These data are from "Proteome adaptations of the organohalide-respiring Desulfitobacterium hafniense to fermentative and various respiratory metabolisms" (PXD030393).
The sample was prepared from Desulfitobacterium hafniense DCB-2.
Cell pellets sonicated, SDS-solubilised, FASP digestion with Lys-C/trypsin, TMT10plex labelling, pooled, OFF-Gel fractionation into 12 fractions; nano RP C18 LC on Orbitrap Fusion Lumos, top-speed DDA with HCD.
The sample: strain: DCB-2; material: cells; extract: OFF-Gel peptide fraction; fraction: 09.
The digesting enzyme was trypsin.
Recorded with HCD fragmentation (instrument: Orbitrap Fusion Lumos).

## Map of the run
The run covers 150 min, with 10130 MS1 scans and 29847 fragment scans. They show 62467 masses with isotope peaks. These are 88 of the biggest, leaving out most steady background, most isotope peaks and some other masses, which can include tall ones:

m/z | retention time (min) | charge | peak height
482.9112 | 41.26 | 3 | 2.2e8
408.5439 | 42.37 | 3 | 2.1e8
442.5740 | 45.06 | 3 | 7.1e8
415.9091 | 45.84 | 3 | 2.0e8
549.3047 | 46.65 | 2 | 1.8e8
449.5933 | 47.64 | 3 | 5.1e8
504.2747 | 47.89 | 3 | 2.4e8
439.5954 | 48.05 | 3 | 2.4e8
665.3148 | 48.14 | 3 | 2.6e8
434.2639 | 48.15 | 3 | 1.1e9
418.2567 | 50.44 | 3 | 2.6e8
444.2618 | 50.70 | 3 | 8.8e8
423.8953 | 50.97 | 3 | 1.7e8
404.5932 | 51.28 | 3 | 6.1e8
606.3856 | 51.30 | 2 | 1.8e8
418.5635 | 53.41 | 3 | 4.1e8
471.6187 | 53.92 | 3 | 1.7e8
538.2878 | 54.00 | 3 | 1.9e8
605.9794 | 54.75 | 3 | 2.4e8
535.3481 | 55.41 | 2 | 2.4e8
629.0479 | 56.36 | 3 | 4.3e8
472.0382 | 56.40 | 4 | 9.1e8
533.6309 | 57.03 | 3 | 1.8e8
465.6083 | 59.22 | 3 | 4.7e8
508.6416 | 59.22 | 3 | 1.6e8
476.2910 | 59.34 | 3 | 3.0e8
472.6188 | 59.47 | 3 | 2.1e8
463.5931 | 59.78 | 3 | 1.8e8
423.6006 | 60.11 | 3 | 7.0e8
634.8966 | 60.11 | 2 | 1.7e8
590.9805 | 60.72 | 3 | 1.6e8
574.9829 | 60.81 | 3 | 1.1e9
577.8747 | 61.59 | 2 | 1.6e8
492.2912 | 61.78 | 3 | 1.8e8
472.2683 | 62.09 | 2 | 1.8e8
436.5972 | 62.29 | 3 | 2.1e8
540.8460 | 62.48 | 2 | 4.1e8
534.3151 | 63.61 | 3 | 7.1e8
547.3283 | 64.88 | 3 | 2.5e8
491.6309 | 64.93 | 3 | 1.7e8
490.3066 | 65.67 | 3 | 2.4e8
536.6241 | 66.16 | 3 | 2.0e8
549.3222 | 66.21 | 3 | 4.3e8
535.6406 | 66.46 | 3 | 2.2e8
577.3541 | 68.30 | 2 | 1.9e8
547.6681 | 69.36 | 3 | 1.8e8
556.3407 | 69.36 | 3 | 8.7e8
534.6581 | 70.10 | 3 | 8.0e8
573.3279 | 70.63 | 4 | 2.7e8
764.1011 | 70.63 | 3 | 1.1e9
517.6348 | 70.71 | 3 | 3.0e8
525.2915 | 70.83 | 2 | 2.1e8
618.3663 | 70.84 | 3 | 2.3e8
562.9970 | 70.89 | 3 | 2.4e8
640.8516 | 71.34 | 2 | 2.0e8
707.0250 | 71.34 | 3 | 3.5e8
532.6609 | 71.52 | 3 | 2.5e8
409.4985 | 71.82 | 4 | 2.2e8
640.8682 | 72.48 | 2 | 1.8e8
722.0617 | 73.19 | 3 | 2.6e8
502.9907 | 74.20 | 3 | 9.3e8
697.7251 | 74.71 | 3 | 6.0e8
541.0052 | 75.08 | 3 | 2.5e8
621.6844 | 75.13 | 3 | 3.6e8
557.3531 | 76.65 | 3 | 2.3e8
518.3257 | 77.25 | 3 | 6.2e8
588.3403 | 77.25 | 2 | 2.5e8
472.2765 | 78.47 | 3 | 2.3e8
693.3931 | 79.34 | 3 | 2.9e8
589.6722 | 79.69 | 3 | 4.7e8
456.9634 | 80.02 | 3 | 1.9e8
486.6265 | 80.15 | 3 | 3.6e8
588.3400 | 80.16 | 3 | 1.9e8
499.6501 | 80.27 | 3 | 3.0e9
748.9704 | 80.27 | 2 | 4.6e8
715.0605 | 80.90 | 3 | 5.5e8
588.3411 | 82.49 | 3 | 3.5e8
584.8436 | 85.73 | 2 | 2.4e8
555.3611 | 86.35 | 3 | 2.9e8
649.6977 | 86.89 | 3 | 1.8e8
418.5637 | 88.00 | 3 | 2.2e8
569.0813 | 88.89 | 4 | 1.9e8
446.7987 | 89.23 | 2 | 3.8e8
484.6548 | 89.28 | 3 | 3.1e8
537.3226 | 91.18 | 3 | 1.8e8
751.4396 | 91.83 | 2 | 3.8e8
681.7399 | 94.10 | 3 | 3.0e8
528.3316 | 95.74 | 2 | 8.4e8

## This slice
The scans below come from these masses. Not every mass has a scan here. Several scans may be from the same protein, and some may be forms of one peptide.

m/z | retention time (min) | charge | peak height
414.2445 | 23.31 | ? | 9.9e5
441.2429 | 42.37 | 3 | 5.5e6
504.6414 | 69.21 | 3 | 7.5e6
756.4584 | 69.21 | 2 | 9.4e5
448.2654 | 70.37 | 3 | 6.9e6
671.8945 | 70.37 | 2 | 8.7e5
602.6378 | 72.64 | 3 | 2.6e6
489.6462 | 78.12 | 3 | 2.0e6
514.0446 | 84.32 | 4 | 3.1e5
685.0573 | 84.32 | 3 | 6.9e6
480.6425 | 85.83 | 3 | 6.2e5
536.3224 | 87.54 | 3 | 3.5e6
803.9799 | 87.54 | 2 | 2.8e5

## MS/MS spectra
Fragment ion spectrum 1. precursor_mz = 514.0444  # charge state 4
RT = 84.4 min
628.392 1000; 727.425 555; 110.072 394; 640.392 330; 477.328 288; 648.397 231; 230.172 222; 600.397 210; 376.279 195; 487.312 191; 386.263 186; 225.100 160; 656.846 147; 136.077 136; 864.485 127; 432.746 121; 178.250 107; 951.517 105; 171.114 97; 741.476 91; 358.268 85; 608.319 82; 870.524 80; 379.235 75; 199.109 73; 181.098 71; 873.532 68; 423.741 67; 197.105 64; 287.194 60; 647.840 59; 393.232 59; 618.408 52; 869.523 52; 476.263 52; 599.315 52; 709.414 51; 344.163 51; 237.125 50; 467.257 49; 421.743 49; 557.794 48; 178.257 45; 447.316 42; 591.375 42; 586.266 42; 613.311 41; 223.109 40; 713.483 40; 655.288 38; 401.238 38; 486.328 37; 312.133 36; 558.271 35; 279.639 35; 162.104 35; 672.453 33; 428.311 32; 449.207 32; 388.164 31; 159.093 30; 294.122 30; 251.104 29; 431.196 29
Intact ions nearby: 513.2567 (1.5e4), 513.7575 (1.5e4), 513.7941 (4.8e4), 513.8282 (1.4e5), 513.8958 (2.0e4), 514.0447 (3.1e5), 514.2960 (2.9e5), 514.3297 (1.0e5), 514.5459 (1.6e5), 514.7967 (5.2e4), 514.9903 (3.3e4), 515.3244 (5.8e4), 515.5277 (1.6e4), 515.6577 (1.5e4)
Best candidate: [+229.1629]-GVELIPTYSHSYTK[+229.1629] [99%]
Annotation: 110.072 (imm H), 136.077 (imm Y), 171.114 (internal-PT-CO), 181.098 (internal-PT-H2O), 197.105 (internal-SH-CO), 199.109 (internal-PT), 223.109 (internal-YS-CO), 225.100 (internal-SH), 230.172 (cleaved tag), 251.104 (internal-YS), 287.194 (b1), 294.122 (internal-SHS-H2O), 312.133 (internal-SHS), 358.268 (a2), 376.279 (y1), 386.263 (b2), 388.164 (internal-YSH), 423.741 (y5-H2O++), 432.746 (y5++), 449.207 (internal-PTYS), 467.257 (y6-H2O++), 476.263 (y6++), 477.328 (y2), 487.312 (a3), 557.794 (y7++), 586.266 (internal-PTYSH), 599.315 (y8-H2O++), 600.397 (a4), 608.319 (y8++), 628.392 (b4), 640.392 (y3), 647.840 (y9-H2O++), 656.846 (y9++), 709.414 (y4-H2O), 713.483 (a5), 727.425 (y4), 741.476 (b5), 864.485 (y5), 951.517 (y6)

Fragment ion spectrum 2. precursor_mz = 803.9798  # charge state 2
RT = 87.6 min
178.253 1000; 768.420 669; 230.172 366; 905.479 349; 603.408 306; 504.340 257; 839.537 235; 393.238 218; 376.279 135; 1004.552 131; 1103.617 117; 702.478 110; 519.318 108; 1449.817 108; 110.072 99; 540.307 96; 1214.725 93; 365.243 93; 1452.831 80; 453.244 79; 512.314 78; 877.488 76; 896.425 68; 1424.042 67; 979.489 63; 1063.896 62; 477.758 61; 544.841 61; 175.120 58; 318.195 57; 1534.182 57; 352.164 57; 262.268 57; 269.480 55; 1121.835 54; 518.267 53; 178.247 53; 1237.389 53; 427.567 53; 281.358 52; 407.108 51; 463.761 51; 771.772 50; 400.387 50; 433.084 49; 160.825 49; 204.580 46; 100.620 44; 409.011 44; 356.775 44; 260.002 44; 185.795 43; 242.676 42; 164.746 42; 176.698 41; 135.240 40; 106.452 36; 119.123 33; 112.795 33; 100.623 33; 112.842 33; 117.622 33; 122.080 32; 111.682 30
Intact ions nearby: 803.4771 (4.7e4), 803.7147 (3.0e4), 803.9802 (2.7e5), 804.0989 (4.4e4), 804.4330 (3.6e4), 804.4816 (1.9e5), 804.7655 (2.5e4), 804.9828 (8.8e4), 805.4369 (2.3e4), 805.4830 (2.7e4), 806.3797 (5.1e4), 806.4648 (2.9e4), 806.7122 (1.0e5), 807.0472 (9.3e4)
Best candidate: [+229.1629]-YFLDHVVQK[+229.1629] [99%]
Annotation: 110.072 (imm H), 230.172 (cleaved tag), 352.164 (internal-DHV), 365.243 (a1), 376.279 (y1), 393.238 (b1), 453.244 (b5++), 504.340 (y2), 512.314 (a2), 540.307 (b2), 603.408 (y3), 702.478 (y4), 768.420 (b4), 839.537 (y5), 877.488 (a5), 905.479 (b5), 1004.552 (b6), 1103.617 (b7), 1214.725 (y8)

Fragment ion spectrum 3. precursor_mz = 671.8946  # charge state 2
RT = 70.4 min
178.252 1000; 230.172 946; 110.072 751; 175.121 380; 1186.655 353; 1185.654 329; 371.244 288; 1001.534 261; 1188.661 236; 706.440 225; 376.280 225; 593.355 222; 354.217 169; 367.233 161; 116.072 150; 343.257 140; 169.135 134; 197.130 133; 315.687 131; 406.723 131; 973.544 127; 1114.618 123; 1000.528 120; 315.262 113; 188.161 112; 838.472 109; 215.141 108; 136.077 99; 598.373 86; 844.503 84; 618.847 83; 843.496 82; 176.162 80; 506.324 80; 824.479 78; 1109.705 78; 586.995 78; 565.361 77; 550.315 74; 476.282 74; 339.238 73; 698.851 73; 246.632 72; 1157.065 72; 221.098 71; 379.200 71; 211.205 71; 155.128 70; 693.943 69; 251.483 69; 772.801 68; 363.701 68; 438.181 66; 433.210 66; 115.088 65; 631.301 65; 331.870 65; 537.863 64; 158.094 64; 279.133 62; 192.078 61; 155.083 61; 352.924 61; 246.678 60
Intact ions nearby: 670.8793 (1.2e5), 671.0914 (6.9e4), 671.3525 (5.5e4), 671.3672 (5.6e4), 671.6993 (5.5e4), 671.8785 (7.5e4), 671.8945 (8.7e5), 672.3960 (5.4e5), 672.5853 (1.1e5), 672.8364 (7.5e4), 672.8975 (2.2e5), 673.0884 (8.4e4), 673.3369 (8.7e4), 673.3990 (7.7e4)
Best candidate: [+229.1629]-LYSLHEPVR [99%]
Annotation: 110.072 (imm H), 136.077 (imm Y), 158.094 (y1-NH3), 175.121 (y1), 230.172 (cleaved tag), 315.262 (a1), 343.257 (b1), 354.217 (y3-NH3), 371.244 (y3), 506.324 (b2), 565.361 (a3), 593.355 (b3), 706.440 (b4), 843.496 (b5), 844.503 (b5 13C), 1000.528 (y8)

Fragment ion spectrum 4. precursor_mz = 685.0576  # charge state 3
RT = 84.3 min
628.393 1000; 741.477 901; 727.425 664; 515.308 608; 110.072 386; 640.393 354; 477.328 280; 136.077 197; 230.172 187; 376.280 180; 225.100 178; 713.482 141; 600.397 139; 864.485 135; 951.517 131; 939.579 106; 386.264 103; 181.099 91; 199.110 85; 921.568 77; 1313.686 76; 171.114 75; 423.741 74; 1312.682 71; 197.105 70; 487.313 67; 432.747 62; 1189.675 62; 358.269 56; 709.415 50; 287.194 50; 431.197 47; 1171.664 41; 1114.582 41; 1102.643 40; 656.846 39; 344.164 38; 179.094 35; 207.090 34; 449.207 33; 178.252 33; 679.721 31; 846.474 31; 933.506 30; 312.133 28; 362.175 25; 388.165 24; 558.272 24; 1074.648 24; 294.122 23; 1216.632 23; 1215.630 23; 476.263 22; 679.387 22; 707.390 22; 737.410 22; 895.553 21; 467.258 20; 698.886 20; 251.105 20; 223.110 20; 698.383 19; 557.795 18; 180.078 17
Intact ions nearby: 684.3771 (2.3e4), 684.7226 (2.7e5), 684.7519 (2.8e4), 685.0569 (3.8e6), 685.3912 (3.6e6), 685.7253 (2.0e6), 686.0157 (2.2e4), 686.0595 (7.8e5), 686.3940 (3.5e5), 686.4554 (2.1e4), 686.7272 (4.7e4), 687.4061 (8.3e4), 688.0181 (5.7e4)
Same neutral mass as scan 1, in a different charge state and at about the same time. Recurring here: scan 1's y3, y4, y5, y5++, y6, y6++, y7++ and y9++.
Best candidate: [+229.1629]-GVELIPTYSHSYTK[+229.1629] [99%]
Annotation: 110.072 (imm H), 136.077 (imm Y), 171.114 (internal-PT-CO), 181.099 (internal-PT-H2O), 197.105 (internal-SH-CO), 199.110 (internal-PT), 207.090 (internal-SH-H2O), 223.110 (internal-YS-CO), 225.100 (internal-SH), 230.172 (cleaved tag), 251.105 (internal-YS), 287.194 (b1), 294.122 (internal-SHS-H2O), 312.133 (internal-SHS), 344.164 (internal-PTY-H2O), 358.269 (a2), 362.175 (internal-PTY), 376.280 (y1), 386.264 (b2), 388.165 (internal-YSH), 423.741 (y5-H2O++), 432.747 (y5++), 449.207 (internal-PTYS), 467.258 (y6-H2O++), 476.263 (y6++), 477.328 (y2), 487.313 (a3), 515.308 (b3), 557.795 (y7++), 600.397 (a4), 628.393 (b4), 640.393 (y3), 656.846 (y9++), 679.387 (prec-NH3+++), 679.721 (prec-NH3+++ 13C), 698.383 (b11-H2O++), 698.886 (b11-H2O++ 13C), 707.390 (b11++), 709.415 (y4-H2O), 713.482 (a5), 727.425 (y4), 741.477 (b5), 846.474 (y5-H2O), 864.485 (y5), 921.568 (b7-H2O), 933.506 (y6-H2O), 939.579 (b7), 951.517 (y6), 1074.648 (a8), 1102.643 (b8), 1114.582 (y7), 1171.664 (b9-H2O), 1189.675 (b9), 1215.630 (y8), 1216.632 (y8 13C), 1312.682 (y9), 1313.686 (y9 13C)

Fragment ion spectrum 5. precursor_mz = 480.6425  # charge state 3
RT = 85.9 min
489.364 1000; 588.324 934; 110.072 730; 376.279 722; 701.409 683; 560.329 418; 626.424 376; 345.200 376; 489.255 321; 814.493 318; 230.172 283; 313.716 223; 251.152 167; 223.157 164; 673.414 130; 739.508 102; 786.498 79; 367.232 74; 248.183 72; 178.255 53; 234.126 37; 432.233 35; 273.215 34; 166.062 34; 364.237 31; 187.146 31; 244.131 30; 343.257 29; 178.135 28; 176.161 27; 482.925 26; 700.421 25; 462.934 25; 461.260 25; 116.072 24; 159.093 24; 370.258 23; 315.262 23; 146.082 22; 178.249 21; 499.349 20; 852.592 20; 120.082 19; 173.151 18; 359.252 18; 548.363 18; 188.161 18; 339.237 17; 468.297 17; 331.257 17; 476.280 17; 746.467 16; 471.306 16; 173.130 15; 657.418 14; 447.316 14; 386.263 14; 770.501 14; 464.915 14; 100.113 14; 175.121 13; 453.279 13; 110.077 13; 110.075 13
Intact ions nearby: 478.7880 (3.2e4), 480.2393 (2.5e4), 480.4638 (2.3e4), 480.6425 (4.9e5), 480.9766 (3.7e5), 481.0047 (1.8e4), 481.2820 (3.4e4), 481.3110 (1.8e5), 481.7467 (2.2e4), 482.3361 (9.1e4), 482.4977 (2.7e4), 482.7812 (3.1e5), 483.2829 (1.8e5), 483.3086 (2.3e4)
Best candidate: [+229.1629]-N[+0.9840]SGVILHLK[+229.1629] [99%]
Annotation: 110.072 (imm H), 223.157 (internal-LH-CO), 230.172 (cleaved tag), 244.131 (internal-SGV), 251.152 (internal-LH), 313.716 (y3++), 345.200 (b1), 359.252 (y1-NH3), 364.237 (internal-ILH), 370.258 (y4++), 376.279 (y1), 432.233 (b2), 461.260 (a3), 476.280 (b7++), 489.255 (b3), 489.364 (y2), 548.363 (y8++), 560.329 (a4), 588.324 (b4), 626.424 (y3), 673.414 (a5), 701.409 (b5), 739.508 (y4), 786.498 (a6), 814.493 (b6), 852.592 (y5)

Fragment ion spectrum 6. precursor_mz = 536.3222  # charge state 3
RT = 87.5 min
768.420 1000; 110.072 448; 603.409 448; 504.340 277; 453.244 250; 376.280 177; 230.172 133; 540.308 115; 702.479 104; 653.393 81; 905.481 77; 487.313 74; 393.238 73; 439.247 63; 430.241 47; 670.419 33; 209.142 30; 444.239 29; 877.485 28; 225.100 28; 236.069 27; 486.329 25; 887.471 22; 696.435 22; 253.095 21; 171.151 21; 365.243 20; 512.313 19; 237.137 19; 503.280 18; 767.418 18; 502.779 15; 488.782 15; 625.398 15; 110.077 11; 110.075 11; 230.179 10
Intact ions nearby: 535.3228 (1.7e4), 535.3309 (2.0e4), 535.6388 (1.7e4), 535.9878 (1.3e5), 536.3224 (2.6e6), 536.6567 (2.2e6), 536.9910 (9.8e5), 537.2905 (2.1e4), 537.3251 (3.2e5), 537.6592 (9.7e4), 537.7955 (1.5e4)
The same neutral mass as scan 2, at another charge and at about the same time. Recurring here: scan 2's b2, b4, b5, b5++, y1, y2, y3 and y4.
Best candidate: [+229.1629]-YFLDHVVQK[+229.1629] [99%]
Annotation: 110.072 (imm H), 209.142 (internal-HV-CO), 225.100 (internal-DH-CO), 230.172 (cleaved tag), 237.137 (internal-HV), 253.095 (internal-DH), 365.243 (a1), 376.280 (y1), 393.238 (b1), 444.239 (b5-H2O++), 453.244 (b5++), 486.329 (y2-H2O), 487.313 (y2-NH3), 502.779 (b6++), 503.280 (b6++ 13C), 504.340 (y2), 512.313 (a2), 540.308 (b2), 603.409 (y3), 625.398 (a3), 653.393 (b3), 702.479 (y4), 768.420 (b4), 877.485 (a5), 887.471 (b5-H2O), 905.481 (b5)

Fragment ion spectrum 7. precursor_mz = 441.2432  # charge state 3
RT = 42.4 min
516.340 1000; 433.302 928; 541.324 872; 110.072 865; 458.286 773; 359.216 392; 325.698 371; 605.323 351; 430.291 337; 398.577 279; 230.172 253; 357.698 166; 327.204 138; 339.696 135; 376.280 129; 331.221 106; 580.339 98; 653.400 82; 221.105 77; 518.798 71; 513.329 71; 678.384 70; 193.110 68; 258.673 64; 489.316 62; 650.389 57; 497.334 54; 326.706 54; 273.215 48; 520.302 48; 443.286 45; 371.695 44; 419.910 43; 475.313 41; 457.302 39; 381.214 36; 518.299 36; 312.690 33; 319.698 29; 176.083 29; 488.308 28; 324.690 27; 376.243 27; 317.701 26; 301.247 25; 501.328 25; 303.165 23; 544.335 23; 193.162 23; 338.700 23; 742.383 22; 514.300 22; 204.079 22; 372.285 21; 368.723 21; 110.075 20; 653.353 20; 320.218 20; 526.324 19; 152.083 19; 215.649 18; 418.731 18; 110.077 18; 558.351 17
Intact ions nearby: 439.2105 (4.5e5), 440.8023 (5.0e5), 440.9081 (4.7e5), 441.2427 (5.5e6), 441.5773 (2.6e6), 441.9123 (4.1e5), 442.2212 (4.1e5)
Best candidate: [+229.1629]-EVM[+15.9949]HM[+15.9949]GK[+229.1629] [99%]
Annotation: 110.072 (imm H), 230.172 (cleaved tag), 331.221 (a1), 359.216 (b1), 371.695 (b4++), 376.280 (y1), 419.910 (prec-CH4SO+++), 430.291 (a2), 433.302 (y2), 458.286 (b2), 516.340 (y3-CH4SO), 541.324 (b3-CH4SO), 580.339 (y3), 605.323 (b3), 653.400 (y4-CH4SO), 678.384 (b4-CH4SO), 742.383 (b4)

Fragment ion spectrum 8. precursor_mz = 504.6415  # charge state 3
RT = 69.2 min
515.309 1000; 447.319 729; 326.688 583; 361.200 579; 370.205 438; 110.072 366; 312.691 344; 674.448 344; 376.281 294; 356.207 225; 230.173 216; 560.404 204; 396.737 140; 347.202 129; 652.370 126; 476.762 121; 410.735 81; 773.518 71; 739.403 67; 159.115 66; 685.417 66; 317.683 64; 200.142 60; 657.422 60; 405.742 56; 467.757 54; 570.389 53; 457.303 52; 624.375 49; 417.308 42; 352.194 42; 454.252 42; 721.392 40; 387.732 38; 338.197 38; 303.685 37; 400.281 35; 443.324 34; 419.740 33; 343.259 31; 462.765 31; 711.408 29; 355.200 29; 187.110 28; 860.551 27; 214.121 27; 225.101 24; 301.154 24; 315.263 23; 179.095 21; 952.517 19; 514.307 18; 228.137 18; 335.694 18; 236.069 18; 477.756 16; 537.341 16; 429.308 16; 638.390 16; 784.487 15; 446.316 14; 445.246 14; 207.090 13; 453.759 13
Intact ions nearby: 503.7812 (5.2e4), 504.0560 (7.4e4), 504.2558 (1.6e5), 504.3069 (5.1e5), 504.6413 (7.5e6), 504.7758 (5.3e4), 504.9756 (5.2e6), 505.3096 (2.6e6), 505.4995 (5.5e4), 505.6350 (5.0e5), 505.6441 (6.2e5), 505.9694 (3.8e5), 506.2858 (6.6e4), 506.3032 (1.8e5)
Best candidate: [+229.1629]-IGDHSVNIAK[+229.1629] [99%]
Annotation: 110.072 (imm H), 159.115 (internal-SV-CO), 187.110 (internal-SV), 200.142 (internal-NI-CO), 207.090 (internal-HS-H2O), 214.121 (internal-VN), 225.101 (internal-HS), 228.137 (internal-NI), 230.173 (cleaved tag), 301.154 (internal-SVN), 315.263 (a1), 317.683 (b4-H2O++), 326.688 (b4++), 343.259 (b1), 361.200 (b5-H2O++), 370.205 (b5++), 376.281 (y1), 400.281 (b2), 410.735 (b6-H2O++), 419.740 (b6++), 429.308 (y2-H2O), 447.319 (y2), 467.757 (b7-H2O++), 476.762 (b7++), 515.309 (b3), 560.404 (y3), 624.375 (a4), 652.370 (b4), 657.422 (y4-NH3), 674.448 (y4), 711.408 (a5), 721.392 (b5-H2O), 739.403 (b5), 773.518 (y5), 860.551 (y6), 952.517 (b7)

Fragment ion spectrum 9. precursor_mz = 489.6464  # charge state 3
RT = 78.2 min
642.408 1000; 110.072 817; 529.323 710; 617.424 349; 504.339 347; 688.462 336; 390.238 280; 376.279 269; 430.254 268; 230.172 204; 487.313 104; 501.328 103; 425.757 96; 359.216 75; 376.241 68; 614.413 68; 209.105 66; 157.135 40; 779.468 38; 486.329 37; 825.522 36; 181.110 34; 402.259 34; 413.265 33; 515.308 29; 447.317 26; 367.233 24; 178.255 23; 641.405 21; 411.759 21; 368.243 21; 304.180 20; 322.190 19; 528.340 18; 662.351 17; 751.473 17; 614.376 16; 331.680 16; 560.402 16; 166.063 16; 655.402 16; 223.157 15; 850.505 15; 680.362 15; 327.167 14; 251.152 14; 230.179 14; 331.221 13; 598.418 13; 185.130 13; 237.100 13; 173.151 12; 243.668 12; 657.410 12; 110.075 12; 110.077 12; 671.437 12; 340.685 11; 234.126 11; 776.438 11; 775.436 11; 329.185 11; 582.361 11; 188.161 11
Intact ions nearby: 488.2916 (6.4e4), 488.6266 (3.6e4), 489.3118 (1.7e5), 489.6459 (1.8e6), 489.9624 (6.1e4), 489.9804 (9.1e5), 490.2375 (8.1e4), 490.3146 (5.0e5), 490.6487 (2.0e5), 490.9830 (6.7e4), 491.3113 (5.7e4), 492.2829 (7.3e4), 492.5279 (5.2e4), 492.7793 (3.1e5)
Best candidate: [+229.1629]-EAVLHALQK[+229.1629] [99%]
Annotation: 110.072 (imm H), 157.135 (internal-AL-CO), 181.110 (internal-HA-CO), 185.130 (internal-AL), 209.105 (internal-HA), 223.157 (internal-LH-CO), 230.172 (cleaved tag), 251.152 (internal-LH), 322.190 (internal-LHA), 331.221 (a1), 359.216 (b1), 376.279 (y1), 390.238 (b5++), 402.259 (a2), 413.265 (y5++), 425.757 (b6++), 430.254 (b2), 486.329 (y2-H2O), 487.313 (y2-NH3), 501.328 (a3), 504.339 (y2), 529.323 (b3), 614.413 (a4), 617.424 (y3), 642.408 (b4), 671.437 (y4-NH3), 688.462 (y4), 751.473 (a5), 779.468 (b5), 825.522 (y5), 850.505 (b6)

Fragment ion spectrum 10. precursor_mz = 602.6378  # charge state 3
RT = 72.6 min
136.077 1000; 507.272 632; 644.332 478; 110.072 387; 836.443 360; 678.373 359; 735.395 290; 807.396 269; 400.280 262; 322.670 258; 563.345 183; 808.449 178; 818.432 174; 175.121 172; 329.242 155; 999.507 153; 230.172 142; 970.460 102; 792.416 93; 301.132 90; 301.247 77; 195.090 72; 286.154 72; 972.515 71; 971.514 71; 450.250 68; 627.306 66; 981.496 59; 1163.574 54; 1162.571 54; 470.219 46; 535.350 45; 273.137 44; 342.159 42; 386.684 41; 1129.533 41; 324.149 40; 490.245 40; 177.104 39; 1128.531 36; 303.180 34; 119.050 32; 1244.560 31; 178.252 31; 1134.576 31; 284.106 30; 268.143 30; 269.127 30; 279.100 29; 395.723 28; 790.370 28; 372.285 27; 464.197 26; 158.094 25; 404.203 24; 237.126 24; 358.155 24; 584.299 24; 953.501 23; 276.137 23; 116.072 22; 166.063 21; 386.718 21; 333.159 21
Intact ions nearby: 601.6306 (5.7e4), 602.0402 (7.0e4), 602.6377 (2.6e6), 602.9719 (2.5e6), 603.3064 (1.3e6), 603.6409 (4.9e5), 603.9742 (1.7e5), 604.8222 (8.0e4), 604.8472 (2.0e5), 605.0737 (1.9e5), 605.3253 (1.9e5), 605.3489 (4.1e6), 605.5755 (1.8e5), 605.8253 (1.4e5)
Best candidate: [+229.1629]-VAYDGTYYHGFQR [99%]
Annotation: 110.072 (imm H), 136.077 (imm Y), 158.094 (y1-NH3), 175.121 (y1), 195.090 (internal-HG), 230.172 (cleaved tag), 273.137 (internal-YH-CO), 276.137 (internal-FQ), 279.100 (internal-YD), 286.154 (y2-NH3), 301.132 (internal-YH), 301.247 (a1), 303.180 (y2), 322.670 (y5++), 329.242 (b1), 333.159 (internal-GFQ), 342.159 (internal-HGF), 358.155 (internal-YHG), 372.285 (a2), 400.280 (b2), 404.203 (y6++), 450.250 (y3), 464.197 (internal-YYH), 470.219 (internal-HGFQ), 490.245 (y4-NH3), 507.272 (y4), 535.350 (a3), 563.345 (b3), 627.306 (y5-NH3), 644.332 (y5), 678.373 (b4), 735.395 (b5), 790.370 (y6-NH3), 807.396 (y6), 808.449 (a6), 818.432 (b6-H2O), 836.443 (b6), 970.460 (y7), 971.514 (a7), 972.515 (a7 13C), 981.496 (b7-H2O), 999.507 (b7), 1128.531 (y9), 1129.533 (y9 13C), 1134.576 (a8), 1162.571 (b8), 1163.574 (b8 13C)

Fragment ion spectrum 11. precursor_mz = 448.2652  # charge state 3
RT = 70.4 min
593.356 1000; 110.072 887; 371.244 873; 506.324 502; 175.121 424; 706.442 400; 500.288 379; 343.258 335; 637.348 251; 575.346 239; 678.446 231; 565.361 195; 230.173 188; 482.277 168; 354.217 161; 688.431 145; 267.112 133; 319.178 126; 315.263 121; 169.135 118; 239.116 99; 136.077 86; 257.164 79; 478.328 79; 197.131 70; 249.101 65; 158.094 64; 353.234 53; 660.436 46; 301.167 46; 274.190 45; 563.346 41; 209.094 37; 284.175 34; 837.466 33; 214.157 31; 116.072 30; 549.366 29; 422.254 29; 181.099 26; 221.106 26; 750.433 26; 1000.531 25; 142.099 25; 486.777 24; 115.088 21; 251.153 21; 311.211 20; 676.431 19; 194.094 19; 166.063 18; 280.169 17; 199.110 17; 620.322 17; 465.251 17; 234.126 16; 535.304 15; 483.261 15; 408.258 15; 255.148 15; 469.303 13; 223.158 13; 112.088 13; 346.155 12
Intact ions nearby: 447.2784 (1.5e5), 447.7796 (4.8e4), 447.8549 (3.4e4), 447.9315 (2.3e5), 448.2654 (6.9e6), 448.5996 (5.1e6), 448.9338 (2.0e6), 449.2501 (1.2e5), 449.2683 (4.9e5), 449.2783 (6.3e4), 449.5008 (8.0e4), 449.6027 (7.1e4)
The same neutral mass as scan 3, at another charge and at about the same time. Recurring here: scan 3's b1, b2, b3, b4, y1, y3 and y8.
Best candidate: [+229.1629]-LYSLHEPVR [99%]
Annotation: 110.072 (imm H), 112.088 (imm R-NH3), 136.077 (imm Y), 158.094 (y1-NH3), 169.135 (internal-PV-CO), 175.121 (y1), 197.131 (internal-PV), 223.158 (internal-LH-CO), 230.173 (cleaved tag), 239.116 (internal-HE-CO), 249.101 (internal-HE-H2O), 251.153 (internal-LH), 257.164 (y2-NH3), 267.112 (internal-HE), 274.190 (y2), 315.263 (a1), 319.178 (y5++), 343.258 (b1), 353.234 (y3-H2O), 354.217 (y3-NH3), 371.244 (y3), 422.254 (b5++), 478.328 (a2), 482.277 (y4-H2O), 483.261 (y4-NH3), 486.777 (b6++), 500.288 (y4), 506.324 (b2), 535.304 (b7++), 565.361 (a3), 575.346 (b3-H2O), 593.356 (b3), 620.322 (y5-NH3), 637.348 (y5), 678.446 (a4), 688.431 (b4-H2O), 706.442 (b4), 750.433 (y6), 837.466 (y7), 1000.531 (y8)

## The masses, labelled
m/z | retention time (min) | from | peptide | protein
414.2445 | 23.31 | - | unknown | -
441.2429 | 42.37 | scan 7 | [+229.1629]-EVM[+15.9949]HM[+15.9949]GK[+229.1629] | Na/Pi-cotransporter II-related protein (B8FZF8)
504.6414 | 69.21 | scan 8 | [+229.1629]-IGDHSVNIAK[+229.1629] | Na/Pi-cotransporter II-related protein (B8FZF8)
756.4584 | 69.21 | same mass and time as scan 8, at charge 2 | [+229.1629]-IGDHSVNIAK[+229.1629] | Na/Pi-cotransporter II-related protein (B8FZF8)
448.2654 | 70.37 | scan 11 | [+229.1629]-LYSLHEPVR | truA
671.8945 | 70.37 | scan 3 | [+229.1629]-LYSLHEPVR | truA
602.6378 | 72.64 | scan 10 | [+229.1629]-VAYDGTYYHGFQR | truA
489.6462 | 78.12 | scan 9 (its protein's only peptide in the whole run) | [+229.1629]-EAVLHALQK[+229.1629] | Pyruvate phosphate dikinase PEP/pyruvate-binding (B8FZV3) (rests on one peptide)
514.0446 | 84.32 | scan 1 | [+229.1629]-GVELIPTYSHSYTK[+229.1629] | Capsule synthesis protein CapA domain-containing protein (B8FWZ7)
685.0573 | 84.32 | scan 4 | [+229.1629]-GVELIPTYSHSYTK[+229.1629] | Capsule synthesis protein CapA domain-containing protein (B8FWZ7)
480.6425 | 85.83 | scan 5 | [+229.1629]-N[+0.9840]SGVILHLK[+229.1629] | Capsule synthesis protein CapA domain-containing protein (B8FWZ7)
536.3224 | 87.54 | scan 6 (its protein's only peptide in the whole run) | [+229.1629]-YFLDHVVQK[+229.1629] | ABC transporter related (B8FU84) (rests on one peptide)
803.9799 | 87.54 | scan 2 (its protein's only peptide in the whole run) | [+229.1629]-YFLDHVVQK[+229.1629] | ABC transporter related (B8FU84) (rests on one peptide)

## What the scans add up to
- Scans 1, 4 and 5: 2 peptides of Capsule synthesis protein CapA domain-containing protein (Dhaf_0820, B8FWZ7). These scans cover residues 315-323 and 356-369 of its 429 residues.
- Scans 3, 10 and 11: 2 peptides of tRNA pseudouridine synthase A (truA, B8FTY6). These scans cover residues 11-23 and 131-139 of its 271 residues.
- Scans 7 and 8: 2 peptides of Na/Pi-cotransporter II-related protein (Dhaf_0173, B8FZF8). These scans cover residues 358-364 and 539-548 of its 559 residues.